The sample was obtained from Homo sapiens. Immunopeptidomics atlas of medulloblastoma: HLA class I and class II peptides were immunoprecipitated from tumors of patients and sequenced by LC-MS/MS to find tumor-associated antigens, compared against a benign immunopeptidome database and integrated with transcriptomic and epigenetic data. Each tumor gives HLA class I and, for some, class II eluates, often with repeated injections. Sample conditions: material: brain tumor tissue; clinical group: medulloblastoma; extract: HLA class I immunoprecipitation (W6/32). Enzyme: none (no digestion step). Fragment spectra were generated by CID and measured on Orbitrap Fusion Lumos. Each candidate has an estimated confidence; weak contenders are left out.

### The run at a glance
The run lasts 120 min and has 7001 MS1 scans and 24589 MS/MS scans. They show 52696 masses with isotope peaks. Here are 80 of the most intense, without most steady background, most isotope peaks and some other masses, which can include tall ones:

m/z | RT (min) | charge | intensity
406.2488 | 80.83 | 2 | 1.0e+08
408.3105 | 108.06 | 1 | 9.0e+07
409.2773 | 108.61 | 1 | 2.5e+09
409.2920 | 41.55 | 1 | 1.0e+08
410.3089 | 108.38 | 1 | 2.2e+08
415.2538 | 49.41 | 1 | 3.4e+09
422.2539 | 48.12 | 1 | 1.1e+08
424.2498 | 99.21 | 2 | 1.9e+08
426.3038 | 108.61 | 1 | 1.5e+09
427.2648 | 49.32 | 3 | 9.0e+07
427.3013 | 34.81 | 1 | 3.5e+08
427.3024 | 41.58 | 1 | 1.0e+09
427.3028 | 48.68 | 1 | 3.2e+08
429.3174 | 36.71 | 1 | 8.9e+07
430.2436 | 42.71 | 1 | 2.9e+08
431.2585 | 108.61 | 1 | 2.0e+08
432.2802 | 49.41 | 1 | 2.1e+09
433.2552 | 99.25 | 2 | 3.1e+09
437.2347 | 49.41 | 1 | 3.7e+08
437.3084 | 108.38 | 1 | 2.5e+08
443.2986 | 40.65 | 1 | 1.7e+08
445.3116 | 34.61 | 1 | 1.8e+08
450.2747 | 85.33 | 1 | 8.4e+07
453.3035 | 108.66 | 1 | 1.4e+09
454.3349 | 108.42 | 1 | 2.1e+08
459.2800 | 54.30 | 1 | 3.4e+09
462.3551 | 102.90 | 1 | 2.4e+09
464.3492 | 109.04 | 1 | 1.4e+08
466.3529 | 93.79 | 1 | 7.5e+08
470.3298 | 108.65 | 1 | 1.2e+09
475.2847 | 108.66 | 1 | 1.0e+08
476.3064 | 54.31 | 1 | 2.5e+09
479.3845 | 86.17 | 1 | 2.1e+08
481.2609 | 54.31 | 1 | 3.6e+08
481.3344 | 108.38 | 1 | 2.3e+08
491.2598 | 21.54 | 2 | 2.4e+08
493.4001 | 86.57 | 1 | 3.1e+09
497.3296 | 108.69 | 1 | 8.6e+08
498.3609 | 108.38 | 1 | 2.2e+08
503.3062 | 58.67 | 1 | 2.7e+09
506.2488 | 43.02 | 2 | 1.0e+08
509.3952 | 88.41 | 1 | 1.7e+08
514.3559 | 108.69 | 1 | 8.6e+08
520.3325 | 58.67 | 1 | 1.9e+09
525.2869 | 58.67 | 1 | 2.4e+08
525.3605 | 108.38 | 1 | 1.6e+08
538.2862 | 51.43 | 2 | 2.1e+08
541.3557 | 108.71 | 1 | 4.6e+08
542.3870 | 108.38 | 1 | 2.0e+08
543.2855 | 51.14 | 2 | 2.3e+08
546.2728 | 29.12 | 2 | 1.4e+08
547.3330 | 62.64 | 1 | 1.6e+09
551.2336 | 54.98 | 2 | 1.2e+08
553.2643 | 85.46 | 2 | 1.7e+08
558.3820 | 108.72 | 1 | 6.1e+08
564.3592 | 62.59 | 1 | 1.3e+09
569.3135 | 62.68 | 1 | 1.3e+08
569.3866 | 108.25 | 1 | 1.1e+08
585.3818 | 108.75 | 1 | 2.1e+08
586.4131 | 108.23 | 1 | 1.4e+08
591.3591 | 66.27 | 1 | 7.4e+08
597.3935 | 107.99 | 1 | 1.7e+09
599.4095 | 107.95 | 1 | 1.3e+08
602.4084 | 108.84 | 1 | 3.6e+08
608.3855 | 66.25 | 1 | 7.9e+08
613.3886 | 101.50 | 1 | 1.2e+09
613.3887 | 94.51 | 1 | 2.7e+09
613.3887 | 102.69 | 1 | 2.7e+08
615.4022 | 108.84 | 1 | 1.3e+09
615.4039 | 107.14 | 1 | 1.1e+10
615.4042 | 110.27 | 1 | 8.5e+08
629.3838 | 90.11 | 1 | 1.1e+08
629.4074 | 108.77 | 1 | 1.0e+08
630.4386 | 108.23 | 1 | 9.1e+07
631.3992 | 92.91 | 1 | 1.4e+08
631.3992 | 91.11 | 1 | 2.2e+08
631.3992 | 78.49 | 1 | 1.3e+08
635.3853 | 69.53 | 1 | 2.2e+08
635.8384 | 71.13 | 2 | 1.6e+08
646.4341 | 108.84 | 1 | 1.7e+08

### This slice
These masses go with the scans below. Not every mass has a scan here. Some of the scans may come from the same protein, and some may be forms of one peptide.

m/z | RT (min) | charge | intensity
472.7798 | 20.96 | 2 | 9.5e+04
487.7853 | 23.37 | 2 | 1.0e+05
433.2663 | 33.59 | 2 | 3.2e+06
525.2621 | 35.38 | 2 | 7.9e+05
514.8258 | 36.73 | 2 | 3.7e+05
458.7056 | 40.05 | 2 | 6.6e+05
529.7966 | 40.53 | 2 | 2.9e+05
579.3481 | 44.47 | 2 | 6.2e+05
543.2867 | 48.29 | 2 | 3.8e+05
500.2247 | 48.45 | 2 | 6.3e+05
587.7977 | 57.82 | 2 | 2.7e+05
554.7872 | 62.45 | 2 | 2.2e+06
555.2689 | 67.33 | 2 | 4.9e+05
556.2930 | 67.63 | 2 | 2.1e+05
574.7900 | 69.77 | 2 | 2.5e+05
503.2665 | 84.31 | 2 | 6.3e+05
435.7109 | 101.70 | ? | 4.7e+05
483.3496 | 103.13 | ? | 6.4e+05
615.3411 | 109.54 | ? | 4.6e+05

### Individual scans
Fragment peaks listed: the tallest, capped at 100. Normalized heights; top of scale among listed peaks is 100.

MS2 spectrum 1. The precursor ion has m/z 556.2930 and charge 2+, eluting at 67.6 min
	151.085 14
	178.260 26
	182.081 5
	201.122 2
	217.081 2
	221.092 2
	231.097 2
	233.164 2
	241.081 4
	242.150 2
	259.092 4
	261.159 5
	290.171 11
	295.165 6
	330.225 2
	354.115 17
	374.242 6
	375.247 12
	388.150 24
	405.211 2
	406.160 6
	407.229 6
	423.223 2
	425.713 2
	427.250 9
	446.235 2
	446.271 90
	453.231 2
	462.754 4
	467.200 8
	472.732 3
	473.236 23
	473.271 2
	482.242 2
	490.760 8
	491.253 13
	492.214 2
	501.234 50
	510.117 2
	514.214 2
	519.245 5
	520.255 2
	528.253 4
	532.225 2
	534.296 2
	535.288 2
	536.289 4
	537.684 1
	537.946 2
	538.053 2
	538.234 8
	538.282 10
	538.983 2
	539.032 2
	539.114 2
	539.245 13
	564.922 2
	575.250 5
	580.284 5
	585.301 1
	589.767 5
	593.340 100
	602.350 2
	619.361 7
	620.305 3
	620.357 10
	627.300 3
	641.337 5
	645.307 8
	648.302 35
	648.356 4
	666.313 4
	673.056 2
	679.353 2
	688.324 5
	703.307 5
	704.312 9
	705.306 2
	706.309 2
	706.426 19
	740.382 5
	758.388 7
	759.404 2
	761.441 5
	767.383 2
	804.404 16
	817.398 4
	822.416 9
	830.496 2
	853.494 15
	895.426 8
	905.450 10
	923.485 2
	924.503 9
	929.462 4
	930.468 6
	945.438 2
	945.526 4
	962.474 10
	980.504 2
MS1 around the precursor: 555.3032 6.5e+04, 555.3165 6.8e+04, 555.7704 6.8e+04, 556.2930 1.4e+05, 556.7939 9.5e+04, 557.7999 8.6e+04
Call: EEFLFRTGL (confidence 0.99)
From: TBC1 domain family member 12 (TBC1D12, O60347)
Explained peaks:
- a_2+, 231.097
- int FL-CO, 233.164
- b_2-H2O+, 241.081
- b_2+, 259.092
- int FL, 261.159
- y_3+, 290.171
- b_3-H2O+, 388.150
- b_3+, 406.160
- y_7++, 427.250
- y_4+, 446.271
- b_7-H2O++, 453.231
- a_4+, 491.253
- b_4-H2O+, 501.234
- b_4+, 519.245
- y_5+, 593.340
- b_5-H2O+, 648.302
- b_5+, 666.313
- y_6+, 706.426
- b_6-H2O+, 804.404
- b_6+, 822.416
- y_7+, 853.494
- b_7-H2O+, 905.450
- b_8-H2O+, 962.474

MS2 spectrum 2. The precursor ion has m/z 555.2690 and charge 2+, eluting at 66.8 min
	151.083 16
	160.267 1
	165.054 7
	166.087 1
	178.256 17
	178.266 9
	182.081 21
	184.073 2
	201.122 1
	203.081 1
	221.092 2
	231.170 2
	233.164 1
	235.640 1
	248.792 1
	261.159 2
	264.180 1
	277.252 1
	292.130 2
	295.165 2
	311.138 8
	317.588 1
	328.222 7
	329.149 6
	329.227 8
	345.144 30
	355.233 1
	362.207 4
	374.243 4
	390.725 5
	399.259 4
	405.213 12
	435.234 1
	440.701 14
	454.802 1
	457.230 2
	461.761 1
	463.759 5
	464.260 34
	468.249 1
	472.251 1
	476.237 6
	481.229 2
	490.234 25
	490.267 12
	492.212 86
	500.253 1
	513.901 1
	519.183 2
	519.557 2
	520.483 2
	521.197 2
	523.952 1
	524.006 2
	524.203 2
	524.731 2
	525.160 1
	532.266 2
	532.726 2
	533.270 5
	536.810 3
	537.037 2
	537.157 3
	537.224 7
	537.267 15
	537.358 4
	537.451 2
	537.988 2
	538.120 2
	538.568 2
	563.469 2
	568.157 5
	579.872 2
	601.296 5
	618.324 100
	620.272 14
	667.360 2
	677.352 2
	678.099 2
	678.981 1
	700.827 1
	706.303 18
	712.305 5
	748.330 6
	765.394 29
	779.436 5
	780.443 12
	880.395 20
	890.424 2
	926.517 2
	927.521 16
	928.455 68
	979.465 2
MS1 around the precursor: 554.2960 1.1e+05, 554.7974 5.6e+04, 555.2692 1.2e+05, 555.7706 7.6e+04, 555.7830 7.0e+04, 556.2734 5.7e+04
Call: VVYQGAFYY (confidence 0.99)
From: Olfactomedin-like protein 2A (OLFML2A, Q68BL7)
Explained peaks:
- y_1+, 182.081
- int YQ, 292.130
- int FY, 311.138
- y_2+, 345.144
- b_3+, 362.207
- b_4-H2O+, 472.251
- b_4+, 490.267
- y_3+, 492.212
- b_6-NH3+, 601.296
- b_6+, 618.324
- y_5+, 620.272
- y_6+, 748.330
- b_7+, 765.394
- b_8+, 928.455

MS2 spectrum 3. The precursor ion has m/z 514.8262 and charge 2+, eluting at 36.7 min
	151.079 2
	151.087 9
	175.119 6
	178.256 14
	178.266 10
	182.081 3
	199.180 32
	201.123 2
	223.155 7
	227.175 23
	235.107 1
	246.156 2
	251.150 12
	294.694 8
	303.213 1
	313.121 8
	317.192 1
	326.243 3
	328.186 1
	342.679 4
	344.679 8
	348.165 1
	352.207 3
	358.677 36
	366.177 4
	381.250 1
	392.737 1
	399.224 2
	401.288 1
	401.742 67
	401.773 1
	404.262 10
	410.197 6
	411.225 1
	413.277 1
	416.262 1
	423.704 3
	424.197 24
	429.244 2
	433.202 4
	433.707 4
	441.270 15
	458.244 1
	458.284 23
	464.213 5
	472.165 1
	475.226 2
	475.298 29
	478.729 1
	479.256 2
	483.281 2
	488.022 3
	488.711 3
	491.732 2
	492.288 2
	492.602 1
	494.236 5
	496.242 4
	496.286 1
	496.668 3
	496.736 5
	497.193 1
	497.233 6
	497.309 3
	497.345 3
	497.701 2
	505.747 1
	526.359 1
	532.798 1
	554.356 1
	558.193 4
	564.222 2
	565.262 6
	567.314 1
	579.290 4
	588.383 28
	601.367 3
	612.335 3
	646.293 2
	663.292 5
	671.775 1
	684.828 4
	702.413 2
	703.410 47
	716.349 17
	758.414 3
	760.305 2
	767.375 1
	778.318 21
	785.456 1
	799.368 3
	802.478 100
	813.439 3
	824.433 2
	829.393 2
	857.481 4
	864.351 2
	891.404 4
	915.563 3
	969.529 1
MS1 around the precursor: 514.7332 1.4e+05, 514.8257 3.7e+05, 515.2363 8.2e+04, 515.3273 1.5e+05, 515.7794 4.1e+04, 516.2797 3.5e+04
Call: IIVDIATKR (confidence 0.99)
From: Kinetochore-associated protein NSL1 homolog (NSL1, Q96IY1)
Explained peaks:
- y_1+, 175.119
- a_2+, 199.180
- b_2+, 227.175
- y_5++, 294.694
- y_2+, 303.213
- b_3+, 326.243
- int IVD, 328.186
- y_6++, 352.207
- y_7-H2O++, 392.737
- int VDIA, 399.224
- y_7++, 401.742
- y_3+, 404.262
- a_4+, 413.277
- b_4+, 441.270
- y_8++, 458.284
- y_4+, 475.298
- a_5+, 526.359
- b_5+, 554.356
- y_5+, 588.383
- y_6+, 703.410
- y_7-NH3+, 785.456
- y_7+, 802.478
- y_8+, 915.563

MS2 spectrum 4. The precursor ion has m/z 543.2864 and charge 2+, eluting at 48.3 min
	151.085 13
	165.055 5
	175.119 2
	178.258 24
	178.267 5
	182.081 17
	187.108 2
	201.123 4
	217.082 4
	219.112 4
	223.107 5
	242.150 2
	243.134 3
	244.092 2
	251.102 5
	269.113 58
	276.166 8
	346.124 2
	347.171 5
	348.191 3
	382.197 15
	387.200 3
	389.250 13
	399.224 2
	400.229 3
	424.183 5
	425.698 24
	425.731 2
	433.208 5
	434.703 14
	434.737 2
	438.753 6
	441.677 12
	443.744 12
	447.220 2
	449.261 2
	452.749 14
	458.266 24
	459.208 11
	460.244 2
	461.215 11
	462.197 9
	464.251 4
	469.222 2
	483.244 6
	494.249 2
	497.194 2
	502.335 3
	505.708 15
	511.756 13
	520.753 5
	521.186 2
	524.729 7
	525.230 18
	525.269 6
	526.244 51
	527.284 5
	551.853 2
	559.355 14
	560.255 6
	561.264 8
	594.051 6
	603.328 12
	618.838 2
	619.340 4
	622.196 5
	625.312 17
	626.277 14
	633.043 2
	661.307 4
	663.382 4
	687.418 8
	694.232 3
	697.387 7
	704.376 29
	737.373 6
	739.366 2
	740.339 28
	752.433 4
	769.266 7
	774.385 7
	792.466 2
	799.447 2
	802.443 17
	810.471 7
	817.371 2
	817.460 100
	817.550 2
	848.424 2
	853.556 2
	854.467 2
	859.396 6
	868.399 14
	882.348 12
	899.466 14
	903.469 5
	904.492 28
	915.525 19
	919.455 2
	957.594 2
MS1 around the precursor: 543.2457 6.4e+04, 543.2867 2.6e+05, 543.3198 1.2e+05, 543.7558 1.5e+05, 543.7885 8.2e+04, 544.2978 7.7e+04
Call: SVM(ox)RLTISY (confidence 0.99)
From: Hypoxia-inducible factor 1-alpha (HIF1A, Q16665)
Explained peaks:
- y_1+, 182.081
- b_2+, 187.108
- y_2-H2O+, 251.102
- y_2+, 269.113
- y_3+, 382.197
- b_7-H2O++, 400.229
- b_8-H2O++, 443.744
- b_8++, 452.749
- y_4+, 483.244
- b_5+, 603.328
- b_6+, 704.376
- y_6+, 752.433
- b_7-H2O+, 799.447
- b_7+, 817.460
- y_7+, 899.466
- b_8+, 904.492
Likely interfering peptide: AVIDQGLITR, 2+, precursor 543.32. Ions: y_1+ 175.119, y_2+ 276.166, y_3+ 389.250, b_4+ 399.224, y_4+ 502.335, b_5+ 527.284, y_5+ 559.355, y_6+ 687.418, b_7+ 697.387, y_7+ 802.443, b_8+ 810.471, y_8+ 915.525

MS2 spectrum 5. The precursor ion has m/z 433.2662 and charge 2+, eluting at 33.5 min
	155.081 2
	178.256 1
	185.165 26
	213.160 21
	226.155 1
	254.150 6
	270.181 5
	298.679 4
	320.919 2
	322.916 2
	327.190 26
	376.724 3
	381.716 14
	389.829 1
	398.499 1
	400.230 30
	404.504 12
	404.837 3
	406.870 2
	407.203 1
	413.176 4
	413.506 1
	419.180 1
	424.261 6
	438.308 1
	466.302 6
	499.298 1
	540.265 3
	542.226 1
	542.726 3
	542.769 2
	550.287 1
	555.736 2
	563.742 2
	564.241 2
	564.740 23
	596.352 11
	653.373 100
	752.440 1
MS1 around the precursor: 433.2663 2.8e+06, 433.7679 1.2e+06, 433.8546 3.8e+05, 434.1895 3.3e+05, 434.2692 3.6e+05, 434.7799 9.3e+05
Call: LVGPVPAGR (confidence 0.99)
From: Histone chaperone ASF1B (ASF1B, Q9NVP2) (or a close relative)
Explained peaks:
- int GP, 155.081
- a_2+, 185.165
- b_2+, 213.160
- int VGP, 254.150
- b_3+, 270.181
- y_6++, 298.679
- y_7++, 327.190
- y_8++, 376.724
- y_4+, 400.230
- parent-H2O++, 424.261
- a_5+, 438.308
- b_5+, 466.302
- y_5+, 499.298
- y_6+, 596.352
- y_7+, 653.373
- y_8+, 752.440

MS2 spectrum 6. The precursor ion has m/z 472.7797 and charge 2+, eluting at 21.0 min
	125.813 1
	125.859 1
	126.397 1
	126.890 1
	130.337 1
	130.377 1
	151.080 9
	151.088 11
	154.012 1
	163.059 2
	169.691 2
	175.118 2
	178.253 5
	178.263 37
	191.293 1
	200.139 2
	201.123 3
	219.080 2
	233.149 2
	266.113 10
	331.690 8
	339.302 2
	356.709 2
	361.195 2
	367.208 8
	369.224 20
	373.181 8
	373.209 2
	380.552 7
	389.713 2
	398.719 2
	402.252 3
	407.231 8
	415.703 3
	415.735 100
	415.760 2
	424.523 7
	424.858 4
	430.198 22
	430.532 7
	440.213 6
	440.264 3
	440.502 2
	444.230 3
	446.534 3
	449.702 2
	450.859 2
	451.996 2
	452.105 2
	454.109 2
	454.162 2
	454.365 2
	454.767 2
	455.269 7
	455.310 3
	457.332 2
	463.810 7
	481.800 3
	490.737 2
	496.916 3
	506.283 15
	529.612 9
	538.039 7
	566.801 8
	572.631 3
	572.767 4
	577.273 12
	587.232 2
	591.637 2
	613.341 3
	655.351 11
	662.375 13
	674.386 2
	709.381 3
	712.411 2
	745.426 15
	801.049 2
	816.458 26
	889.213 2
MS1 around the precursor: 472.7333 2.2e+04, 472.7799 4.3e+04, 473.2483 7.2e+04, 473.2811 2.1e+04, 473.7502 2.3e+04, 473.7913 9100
Call: KAAARDVTL (confidence 0.90)
From: Serine--tRNA ligase, cytoplasmic (SARS1, P49591)
Explained peaks:
- b_2+, 200.139
- y_2+, 233.149
- b_7++, 356.709
- y_7++, 373.209
- b_8-NH3++, 398.719
- b_8++, 407.231
- b_6+, 613.341
- y_6+, 674.386
- b_7+, 712.411
- y_7+, 745.426
- y_8+, 816.458
Likely interfering peptide: DPAGVHPPR, 2+, precursor 473.25. Ions: y_1+ 175.118, y_3+ 369.224, b_5+ 440.213, y_4+ 506.283, b_6+ 577.273, y_6+ 662.375

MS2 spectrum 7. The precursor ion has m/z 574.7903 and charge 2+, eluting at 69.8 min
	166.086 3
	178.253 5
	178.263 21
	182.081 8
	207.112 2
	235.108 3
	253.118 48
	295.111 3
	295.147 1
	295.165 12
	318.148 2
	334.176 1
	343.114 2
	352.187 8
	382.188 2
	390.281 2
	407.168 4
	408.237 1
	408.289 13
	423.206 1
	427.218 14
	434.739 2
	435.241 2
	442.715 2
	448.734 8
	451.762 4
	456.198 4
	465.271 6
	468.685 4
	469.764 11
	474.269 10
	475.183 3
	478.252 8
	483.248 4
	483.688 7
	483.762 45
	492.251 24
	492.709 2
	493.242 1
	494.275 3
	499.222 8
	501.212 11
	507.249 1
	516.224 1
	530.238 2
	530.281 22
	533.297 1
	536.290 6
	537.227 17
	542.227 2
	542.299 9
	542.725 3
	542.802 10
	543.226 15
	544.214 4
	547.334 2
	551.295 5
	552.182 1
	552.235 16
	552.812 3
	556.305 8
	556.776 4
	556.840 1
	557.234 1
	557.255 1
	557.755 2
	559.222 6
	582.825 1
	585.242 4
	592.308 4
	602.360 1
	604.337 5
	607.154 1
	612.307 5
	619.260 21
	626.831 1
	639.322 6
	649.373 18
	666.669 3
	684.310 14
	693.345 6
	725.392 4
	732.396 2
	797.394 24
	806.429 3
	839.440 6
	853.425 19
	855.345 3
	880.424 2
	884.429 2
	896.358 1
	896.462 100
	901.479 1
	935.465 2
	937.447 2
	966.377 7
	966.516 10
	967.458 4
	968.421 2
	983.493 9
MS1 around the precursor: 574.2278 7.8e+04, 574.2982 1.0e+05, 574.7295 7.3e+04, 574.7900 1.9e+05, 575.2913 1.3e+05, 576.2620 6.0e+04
Call: NEHGFVLVSF (confidence 0.90)
From: 2-hydroxyacylsphingosine 1-beta-galactosyltransferase (UGT8, Q16880)
Explained peaks:
- y_1+, 166.086
- y_2-H2O+, 235.108
- y_2+, 253.118
- y_3-H2O+, 334.176
- y_3+, 352.187
- b_8++, 448.734
- y_4+, 465.271
- b_9-H2O++, 483.248
- b_9++, 492.251
- b_5+, 585.242
- b_6+, 684.310
- b_7+, 797.394
- b_8+, 896.462
- b_9+, 983.493

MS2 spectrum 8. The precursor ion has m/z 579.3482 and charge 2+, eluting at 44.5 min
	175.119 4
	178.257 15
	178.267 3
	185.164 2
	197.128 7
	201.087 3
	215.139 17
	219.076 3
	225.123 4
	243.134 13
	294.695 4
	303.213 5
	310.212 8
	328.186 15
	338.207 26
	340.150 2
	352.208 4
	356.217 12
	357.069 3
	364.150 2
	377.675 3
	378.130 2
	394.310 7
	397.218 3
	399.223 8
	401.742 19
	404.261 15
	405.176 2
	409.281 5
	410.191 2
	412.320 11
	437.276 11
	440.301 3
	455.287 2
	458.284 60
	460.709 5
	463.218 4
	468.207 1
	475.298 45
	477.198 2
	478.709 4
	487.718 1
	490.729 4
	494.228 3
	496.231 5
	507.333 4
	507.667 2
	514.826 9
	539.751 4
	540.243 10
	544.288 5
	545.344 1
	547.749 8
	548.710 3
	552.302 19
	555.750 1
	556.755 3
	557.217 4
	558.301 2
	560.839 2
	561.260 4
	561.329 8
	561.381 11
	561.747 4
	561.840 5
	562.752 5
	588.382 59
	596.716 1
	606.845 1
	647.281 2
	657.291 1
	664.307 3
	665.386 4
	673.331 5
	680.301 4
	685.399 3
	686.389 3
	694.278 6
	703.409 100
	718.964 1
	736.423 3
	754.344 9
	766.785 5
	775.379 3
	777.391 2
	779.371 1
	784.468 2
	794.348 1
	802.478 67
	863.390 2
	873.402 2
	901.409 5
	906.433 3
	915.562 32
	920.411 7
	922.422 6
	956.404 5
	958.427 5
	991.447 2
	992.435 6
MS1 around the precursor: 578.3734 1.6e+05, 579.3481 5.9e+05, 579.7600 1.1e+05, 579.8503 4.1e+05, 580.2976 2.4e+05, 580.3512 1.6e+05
Against scan 3, the neutral mass is about 129.04 Da heavier. The peaks in common include that scan's y_5+, y_5++, y_6+, y_6++, y_7+, y_7++, y_8+ and y_8++. Moved by the same mass: that scan's b_2+ to 356.217 (b_3+ here), b_3+ to 455.287 (b_4+ here).
Call: EIIVDIATKR (confidence 0.99)
From: Kinetochore-associated protein NSL1 homolog (NSL1, Q96IY1)
Explained peaks:
- y_1+, 175.119
- a_2+, 215.139
- b_2-H2O+, 225.123
- b_2+, 243.134
- y_5++, 294.695
- y_2+, 303.213
- int IVD, 328.186
- b_3-H2O+, 338.207
- y_6++, 352.208
- b_3+, 356.217
- int VDIA, 399.223
- y_7++, 401.742
- y_3+, 404.261
- b_4-H2O+, 437.276
- b_4+, 455.287
- y_8++, 458.284
- y_4+, 475.298
- y_9++, 514.826
- b_5-H2O+, 552.302
- y_5+, 588.382
- b_6-H2O+, 665.386
- y_6-H2O+, 685.399
- y_6-NH3+, 686.389
- y_6+, 703.409
- b_7-H2O+, 736.423
- y_7-H2O+, 784.468
- y_7+, 802.478
- y_8+, 915.562

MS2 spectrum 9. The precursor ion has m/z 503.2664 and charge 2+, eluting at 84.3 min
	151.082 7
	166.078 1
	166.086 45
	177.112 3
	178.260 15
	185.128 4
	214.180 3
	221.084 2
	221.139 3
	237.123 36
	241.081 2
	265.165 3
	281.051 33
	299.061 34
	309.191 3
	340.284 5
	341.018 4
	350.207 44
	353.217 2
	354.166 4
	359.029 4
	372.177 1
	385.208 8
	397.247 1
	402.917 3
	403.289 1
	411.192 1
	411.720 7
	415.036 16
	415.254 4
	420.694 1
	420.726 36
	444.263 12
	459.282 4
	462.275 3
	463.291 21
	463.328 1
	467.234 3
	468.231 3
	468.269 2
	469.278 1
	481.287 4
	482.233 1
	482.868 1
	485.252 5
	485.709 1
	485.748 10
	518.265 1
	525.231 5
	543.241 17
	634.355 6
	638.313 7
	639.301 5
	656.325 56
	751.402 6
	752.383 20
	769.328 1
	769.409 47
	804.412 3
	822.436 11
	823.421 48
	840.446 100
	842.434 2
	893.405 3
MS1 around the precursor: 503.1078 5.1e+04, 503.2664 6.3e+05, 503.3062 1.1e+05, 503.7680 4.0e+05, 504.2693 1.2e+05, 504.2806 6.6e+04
Call: EEIGNILAF (confidence 0.99)
From: Vesicle-trafficking protein SEC22c (SEC22C, Q9BRL7)
Explained peaks:
- y_1+, 166.086
- int LA, 185.128
- y_2+, 237.123
- b_2-H2O+, 241.081
- y_3+, 350.207
- b_3-H2O+, 354.166
- b_3+, 372.177
- b_4-H2O+, 411.192
- y_4+, 463.291
- b_5-H2O+, 525.231
- b_5+, 543.241
- y_6+, 634.355
- b_6-H2O+, 638.313
- b_6-NH3+, 639.301
- b_6+, 656.325
- b_7-H2O+, 751.402
- b_7-NH3+, 752.383
- b_7+, 769.409
- b_8-H2O+, 822.436
- b_8-NH3+, 823.421
- b_8+, 840.446

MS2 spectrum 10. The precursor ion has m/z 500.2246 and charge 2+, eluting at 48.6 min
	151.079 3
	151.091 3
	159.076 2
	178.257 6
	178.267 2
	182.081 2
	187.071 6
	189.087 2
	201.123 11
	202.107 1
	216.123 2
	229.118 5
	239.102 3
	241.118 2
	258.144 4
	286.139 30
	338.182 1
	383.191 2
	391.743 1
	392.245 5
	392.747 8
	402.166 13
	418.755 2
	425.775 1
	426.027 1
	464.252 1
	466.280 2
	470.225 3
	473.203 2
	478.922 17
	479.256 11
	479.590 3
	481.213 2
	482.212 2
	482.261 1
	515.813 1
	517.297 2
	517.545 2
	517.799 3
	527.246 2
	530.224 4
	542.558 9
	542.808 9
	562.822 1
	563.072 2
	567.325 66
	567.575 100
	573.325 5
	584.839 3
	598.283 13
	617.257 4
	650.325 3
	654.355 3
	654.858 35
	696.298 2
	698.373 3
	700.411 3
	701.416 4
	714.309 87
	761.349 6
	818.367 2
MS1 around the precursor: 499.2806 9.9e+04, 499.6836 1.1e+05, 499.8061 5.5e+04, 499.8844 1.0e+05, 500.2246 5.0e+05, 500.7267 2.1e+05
Call: GEVPSGAYGY (confidence 0.99)
From: WW domain-binding protein 2 (WBP2, Q969T9)
Explained peaks:
- a_2+, 159.076
- y_1+, 182.081
- b_2+, 187.071
- y_2+, 239.102
- a_3+, 258.144
- b_3+, 286.139
- b_4+, 383.191
- y_3+, 402.166
- b_5+, 470.225
- y_4+, 473.203
- b_6+, 527.246
- y_5+, 530.224
- b_7+, 598.283
- y_6+, 617.257
- y_7-H2O+, 696.298
- y_7+, 714.309
- b_8+, 761.349
- b_9+, 818.367

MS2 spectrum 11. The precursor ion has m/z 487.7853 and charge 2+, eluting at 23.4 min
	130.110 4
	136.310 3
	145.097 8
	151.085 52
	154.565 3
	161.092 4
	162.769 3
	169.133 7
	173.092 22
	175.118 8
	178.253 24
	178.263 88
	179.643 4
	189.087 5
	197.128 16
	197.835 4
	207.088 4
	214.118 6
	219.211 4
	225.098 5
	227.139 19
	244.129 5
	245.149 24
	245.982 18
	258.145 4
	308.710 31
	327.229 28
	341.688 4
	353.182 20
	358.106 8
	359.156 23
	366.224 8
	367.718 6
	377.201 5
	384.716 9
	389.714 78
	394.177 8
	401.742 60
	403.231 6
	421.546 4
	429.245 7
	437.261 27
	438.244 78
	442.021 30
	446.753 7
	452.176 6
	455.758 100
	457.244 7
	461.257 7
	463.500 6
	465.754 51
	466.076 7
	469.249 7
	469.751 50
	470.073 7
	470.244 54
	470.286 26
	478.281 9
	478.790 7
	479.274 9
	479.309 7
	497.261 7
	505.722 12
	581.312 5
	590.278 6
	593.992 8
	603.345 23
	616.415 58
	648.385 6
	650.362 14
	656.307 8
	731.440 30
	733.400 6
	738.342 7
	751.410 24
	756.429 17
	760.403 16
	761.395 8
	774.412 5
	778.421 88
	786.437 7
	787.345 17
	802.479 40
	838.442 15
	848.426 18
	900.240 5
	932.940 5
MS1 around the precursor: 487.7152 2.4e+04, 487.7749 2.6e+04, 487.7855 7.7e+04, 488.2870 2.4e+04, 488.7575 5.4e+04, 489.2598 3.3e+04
Call: TAADKRLTV (confidence 0.99)
From: AF4/FMR2 family member 4 (AFF4, Q9UHB7)
Explained peaks:
- a_2+, 145.097
- b_2+, 173.092
- b_3+, 244.129
- y_5++, 308.710
- b_4+, 359.156
- y_6++, 366.224
- y_7++, 401.742
- b_8++, 429.245
- y_8++, 437.261
- parent-NH3++, 479.274
- y_5+, 616.415
- y_6+, 731.440
- b_7+, 756.429
- y_7+, 802.479

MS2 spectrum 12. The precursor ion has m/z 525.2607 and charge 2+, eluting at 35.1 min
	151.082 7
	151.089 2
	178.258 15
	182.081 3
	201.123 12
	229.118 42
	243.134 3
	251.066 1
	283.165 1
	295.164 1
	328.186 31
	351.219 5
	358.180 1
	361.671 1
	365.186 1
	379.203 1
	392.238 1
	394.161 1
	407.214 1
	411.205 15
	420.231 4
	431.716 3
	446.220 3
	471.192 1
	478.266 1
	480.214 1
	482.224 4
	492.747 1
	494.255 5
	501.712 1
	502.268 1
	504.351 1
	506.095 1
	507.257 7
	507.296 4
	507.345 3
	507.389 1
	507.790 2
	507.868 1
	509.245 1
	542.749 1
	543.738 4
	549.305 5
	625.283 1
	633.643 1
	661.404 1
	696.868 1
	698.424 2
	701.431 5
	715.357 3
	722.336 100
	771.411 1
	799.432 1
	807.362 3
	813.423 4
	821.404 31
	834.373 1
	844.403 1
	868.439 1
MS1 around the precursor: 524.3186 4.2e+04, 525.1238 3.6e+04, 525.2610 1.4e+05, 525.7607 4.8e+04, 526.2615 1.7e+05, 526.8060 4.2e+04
Call: VEVPEKEGY (confidence 0.99)
From: UV-stimulated scaffold protein A (UVSSA, Q2YD98)
Explained peaks:
- y_1+, 182.081
- a_2+, 201.123
- b_2+, 229.118
- b_3+, 328.186
- y_6++, 361.671
- y_7++, 411.205
- y_5+, 625.283
- y_6+, 722.336
- y_7+, 821.404
- b_8+, 868.439

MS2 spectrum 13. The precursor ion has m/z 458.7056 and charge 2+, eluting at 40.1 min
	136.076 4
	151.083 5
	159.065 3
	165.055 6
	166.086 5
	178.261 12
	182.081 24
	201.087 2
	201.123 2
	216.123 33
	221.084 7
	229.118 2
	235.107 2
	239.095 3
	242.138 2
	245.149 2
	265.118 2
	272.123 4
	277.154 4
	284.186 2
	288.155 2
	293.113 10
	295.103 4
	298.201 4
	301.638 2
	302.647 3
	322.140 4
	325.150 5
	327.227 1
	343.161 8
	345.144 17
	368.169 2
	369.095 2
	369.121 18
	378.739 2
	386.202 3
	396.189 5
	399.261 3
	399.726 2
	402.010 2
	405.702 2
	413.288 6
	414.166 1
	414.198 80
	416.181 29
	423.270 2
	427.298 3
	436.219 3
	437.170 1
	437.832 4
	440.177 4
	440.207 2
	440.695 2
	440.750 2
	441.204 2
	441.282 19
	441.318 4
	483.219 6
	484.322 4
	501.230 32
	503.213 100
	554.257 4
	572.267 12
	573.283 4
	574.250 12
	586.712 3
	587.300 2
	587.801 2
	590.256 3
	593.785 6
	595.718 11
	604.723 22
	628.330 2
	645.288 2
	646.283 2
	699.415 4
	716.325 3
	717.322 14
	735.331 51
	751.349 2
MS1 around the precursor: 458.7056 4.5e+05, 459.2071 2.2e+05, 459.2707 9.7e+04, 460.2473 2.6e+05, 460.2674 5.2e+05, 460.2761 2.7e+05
Call: AEAAASAYY (confidence 0.99)
From: WW domain-binding protein 2 (WBP2, Q969T9)
Explained peaks:
- immonium Y, 136.076
- y_1+, 182.081
- b_2+, 201.087
- int AY, 235.107
- b_3+, 272.123
- int SAY, 322.140
- b_4-H2O+, 325.150
- b_4+, 343.161
- y_2+, 345.144
- a_5+, 386.202
- b_5-H2O+, 396.189
- b_5+, 414.198
- y_3+, 416.181
- b_6-H2O+, 483.219
- b_6+, 501.230
- y_4+, 503.213
- b_7-H2O+, 554.257
- b_7+, 572.267
- y_5+, 574.250
- y_6+, 645.288
- y_7+, 716.325
- b_8-H2O+, 717.322
- b_8+, 735.331

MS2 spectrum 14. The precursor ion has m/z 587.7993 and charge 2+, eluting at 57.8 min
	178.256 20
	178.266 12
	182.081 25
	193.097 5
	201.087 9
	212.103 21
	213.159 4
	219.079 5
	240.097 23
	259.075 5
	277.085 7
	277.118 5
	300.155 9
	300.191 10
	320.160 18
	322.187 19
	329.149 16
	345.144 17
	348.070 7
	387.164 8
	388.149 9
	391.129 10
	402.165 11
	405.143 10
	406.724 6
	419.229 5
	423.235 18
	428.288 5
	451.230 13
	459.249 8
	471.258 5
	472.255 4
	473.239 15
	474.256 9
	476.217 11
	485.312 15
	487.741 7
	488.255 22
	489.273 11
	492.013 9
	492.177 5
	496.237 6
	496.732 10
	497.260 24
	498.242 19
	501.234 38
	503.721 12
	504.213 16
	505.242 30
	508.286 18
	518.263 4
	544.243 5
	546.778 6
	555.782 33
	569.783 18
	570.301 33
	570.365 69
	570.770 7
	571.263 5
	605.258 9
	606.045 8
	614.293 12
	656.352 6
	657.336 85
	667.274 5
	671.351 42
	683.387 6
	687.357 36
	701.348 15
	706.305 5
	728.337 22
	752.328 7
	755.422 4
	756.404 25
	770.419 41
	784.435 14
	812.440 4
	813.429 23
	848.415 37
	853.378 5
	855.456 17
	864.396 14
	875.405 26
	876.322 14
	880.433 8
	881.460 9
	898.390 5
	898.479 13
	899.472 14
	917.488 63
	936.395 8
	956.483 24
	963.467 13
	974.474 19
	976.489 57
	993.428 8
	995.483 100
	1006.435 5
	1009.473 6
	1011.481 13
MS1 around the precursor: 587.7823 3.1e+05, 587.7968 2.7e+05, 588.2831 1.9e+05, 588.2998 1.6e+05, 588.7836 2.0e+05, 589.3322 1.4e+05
Call: QEFIRVGYY (confidence 0.99)
From: Histone chaperone ASF1B (ASF1B, Q9NVP2) (or a close relative)
Explained peaks:
- y_1+, 182.081
- b_2-H2O+, 240.097
- int VGY, 320.160
- y_2+, 345.144
- b_3-H2O+, 387.164
- b_3-NH3+, 388.149
- y_3+, 402.165
- b_7-H2O++, 406.724
- y_7++, 459.249
- b_8-H2O++, 488.255
- b_8++, 497.260
- y_4+, 501.234
- b_4+, 518.263
- b_5-H2O+, 656.352
- y_5+, 657.336
- b_6-H2O+, 755.422
- b_6-NH3+, 756.404
- y_6+, 770.419
- b_7-H2O+, 812.440
- b_7-NH3+, 813.429
- y_7+, 917.488
- b_8-NH3+, 976.489
Likely interfering peptide: AEVFNYREF, 2+, precursor 587.78. Ions: b_2+ 201.087, b_3+ 300.155, y_3+ 451.230, y_4+ 614.293, y_5+ 728.337, y_6+ 875.405, b_7+ 880.433, y_7+ 974.474, b_8+ 1009.473

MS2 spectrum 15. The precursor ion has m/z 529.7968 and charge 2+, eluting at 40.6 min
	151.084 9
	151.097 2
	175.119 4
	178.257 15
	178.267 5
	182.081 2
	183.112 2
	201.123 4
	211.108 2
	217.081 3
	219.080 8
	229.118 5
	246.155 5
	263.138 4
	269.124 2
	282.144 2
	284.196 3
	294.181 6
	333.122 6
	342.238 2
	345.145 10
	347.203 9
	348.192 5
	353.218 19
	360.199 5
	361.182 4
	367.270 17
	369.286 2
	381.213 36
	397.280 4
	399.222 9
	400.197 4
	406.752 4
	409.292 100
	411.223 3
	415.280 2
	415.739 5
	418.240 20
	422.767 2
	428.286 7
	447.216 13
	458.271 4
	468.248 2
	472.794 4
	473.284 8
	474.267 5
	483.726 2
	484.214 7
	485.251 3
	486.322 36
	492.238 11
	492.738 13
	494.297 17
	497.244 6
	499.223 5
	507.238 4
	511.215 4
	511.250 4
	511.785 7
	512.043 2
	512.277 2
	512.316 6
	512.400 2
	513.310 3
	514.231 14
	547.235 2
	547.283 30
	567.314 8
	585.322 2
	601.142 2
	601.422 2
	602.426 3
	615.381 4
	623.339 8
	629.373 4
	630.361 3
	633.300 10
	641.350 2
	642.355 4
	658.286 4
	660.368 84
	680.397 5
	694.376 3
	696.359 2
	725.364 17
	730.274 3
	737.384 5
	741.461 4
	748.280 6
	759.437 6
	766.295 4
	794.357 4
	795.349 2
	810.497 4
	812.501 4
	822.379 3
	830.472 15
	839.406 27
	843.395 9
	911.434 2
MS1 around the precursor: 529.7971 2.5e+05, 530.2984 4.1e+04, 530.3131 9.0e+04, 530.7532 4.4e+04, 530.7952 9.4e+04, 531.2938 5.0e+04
Call: EVAVLEATAR (confidence 0.99)
From: Harmonin-binding protein USHBP1 (USHBP1, Q8N6Y0)
Explained peaks:
- y_1+, 175.119
- a_2+, 201.123
- b_2-H2O+, 211.108
- b_2+, 229.118
- y_2+, 246.155
- b_3-H2O+, 282.144
- int AVL, 284.196
- y_3+, 347.203
- b_4-H2O+, 381.213
- b_4+, 399.222
- y_8++, 415.739
- y_4+, 418.240
- b_5-H2O+, 494.297
- y_5+, 547.283
- b_6-H2O+, 623.339
- b_6+, 641.350
- y_6-H2O+, 642.355
- y_6+, 660.368
- b_7-H2O+, 694.376
- y_7+, 759.437
- y_8+, 830.472

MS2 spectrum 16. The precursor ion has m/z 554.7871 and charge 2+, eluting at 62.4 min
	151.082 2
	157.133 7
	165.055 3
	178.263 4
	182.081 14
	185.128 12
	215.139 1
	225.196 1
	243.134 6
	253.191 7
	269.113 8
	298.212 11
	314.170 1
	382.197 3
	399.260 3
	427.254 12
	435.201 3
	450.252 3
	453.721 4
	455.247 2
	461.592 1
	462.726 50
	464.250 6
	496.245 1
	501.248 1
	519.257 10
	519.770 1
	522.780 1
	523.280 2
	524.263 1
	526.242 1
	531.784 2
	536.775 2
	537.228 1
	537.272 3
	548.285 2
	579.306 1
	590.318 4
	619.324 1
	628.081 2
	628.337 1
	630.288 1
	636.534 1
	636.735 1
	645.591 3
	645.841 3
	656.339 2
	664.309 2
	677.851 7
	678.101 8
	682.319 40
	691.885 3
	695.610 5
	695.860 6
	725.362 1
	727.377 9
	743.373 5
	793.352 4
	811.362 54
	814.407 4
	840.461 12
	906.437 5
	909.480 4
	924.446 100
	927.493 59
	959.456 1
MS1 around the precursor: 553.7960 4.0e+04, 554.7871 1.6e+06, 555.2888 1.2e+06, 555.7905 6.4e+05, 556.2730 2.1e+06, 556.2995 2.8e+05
Call: ALLEYHLSY (confidence 0.99)
From: RNA-binding protein FXR2 (FXR2, P51116)
Explained peaks:
- a_2+, 157.133
- y_1+, 182.081
- b_2+, 185.128
- int LE-CO, 215.139
- int LE, 243.134
- y_2+, 269.113
- b_3+, 298.212
- y_3+, 382.197
- a_4+, 399.260
- b_4+, 427.254
- y_7-H2O++, 453.721
- b_8-H2O++, 455.247
- y_7++, 462.726
- b_8++, 464.250
- y_4-H2O+, 501.248
- y_4+, 519.257
- b_5+, 590.318
- y_5-H2O+, 664.309
- y_5+, 682.319
- b_6+, 727.377
- y_6-H2O+, 793.352
- y_6+, 811.362
- b_7+, 840.461
- y_7-H2O+, 906.437
- b_8-H2O+, 909.480
- y_7+, 924.446
- b_8+, 927.493

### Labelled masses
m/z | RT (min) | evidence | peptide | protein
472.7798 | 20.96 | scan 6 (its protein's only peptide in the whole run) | KAAARDVTL | SARS1 (rests on one peptide)
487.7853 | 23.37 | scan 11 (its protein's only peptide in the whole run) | TAADKRLTV | AFF4 (rests on one peptide)
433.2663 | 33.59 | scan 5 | LVGPVPAGR | ASF1B (or a close relative)
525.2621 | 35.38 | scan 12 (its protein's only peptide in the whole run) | VEVPEKEGY | UVSSA (rests on one peptide)
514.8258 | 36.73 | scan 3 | IIVDIATKR | NSL1
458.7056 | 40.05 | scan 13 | AEAAASAYY | WBP2
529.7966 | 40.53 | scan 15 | EVAVLEATAR | USHBP1
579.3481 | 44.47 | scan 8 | EIIVDIATKR | NSL1
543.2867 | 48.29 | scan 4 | SVM(ox)RLTISY | HIF1A
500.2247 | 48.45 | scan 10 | GEVPSGAYGY | WBP2
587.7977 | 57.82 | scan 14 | QEFIRVGYY | ASF1B (or a close relative)
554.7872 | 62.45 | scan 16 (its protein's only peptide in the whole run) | ALLEYHLSY | FXR2 (rests on one peptide)
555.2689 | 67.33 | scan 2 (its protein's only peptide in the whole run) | VVYQGAFYY | OLFML2A (rests on one peptide)
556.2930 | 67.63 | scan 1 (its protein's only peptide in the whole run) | EEFLFRTGL | TBC1D12 (rests on one peptide)
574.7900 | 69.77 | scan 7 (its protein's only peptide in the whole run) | NEHGFVLVSF | UGT8 (rests on one peptide)
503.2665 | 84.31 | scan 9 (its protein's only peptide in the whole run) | EEIGNILAF | SEC22C (rests on one peptide)
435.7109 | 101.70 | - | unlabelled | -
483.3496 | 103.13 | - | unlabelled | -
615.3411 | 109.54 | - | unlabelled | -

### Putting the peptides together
- Scans 3 and 8: 2 peptides of Kinetochore-associated protein NSL1 homolog (NSL1, Q96IY1). These scans cover residues 117-126 of its 281 residues.
- Scans 5 and 14: 2 peptides of Histone chaperone ASF1B (ASF1B, Q9NVP2). These scans cover residues 61-69 and 104-112 of its 202 residues. Each could also come from a close relative.
- Scans 10 and 13: 2 peptides of WW domain-binding protein 2 (WBP2, Q969T9). These scans cover residues 136-145 and 224-232 of its 261 residues.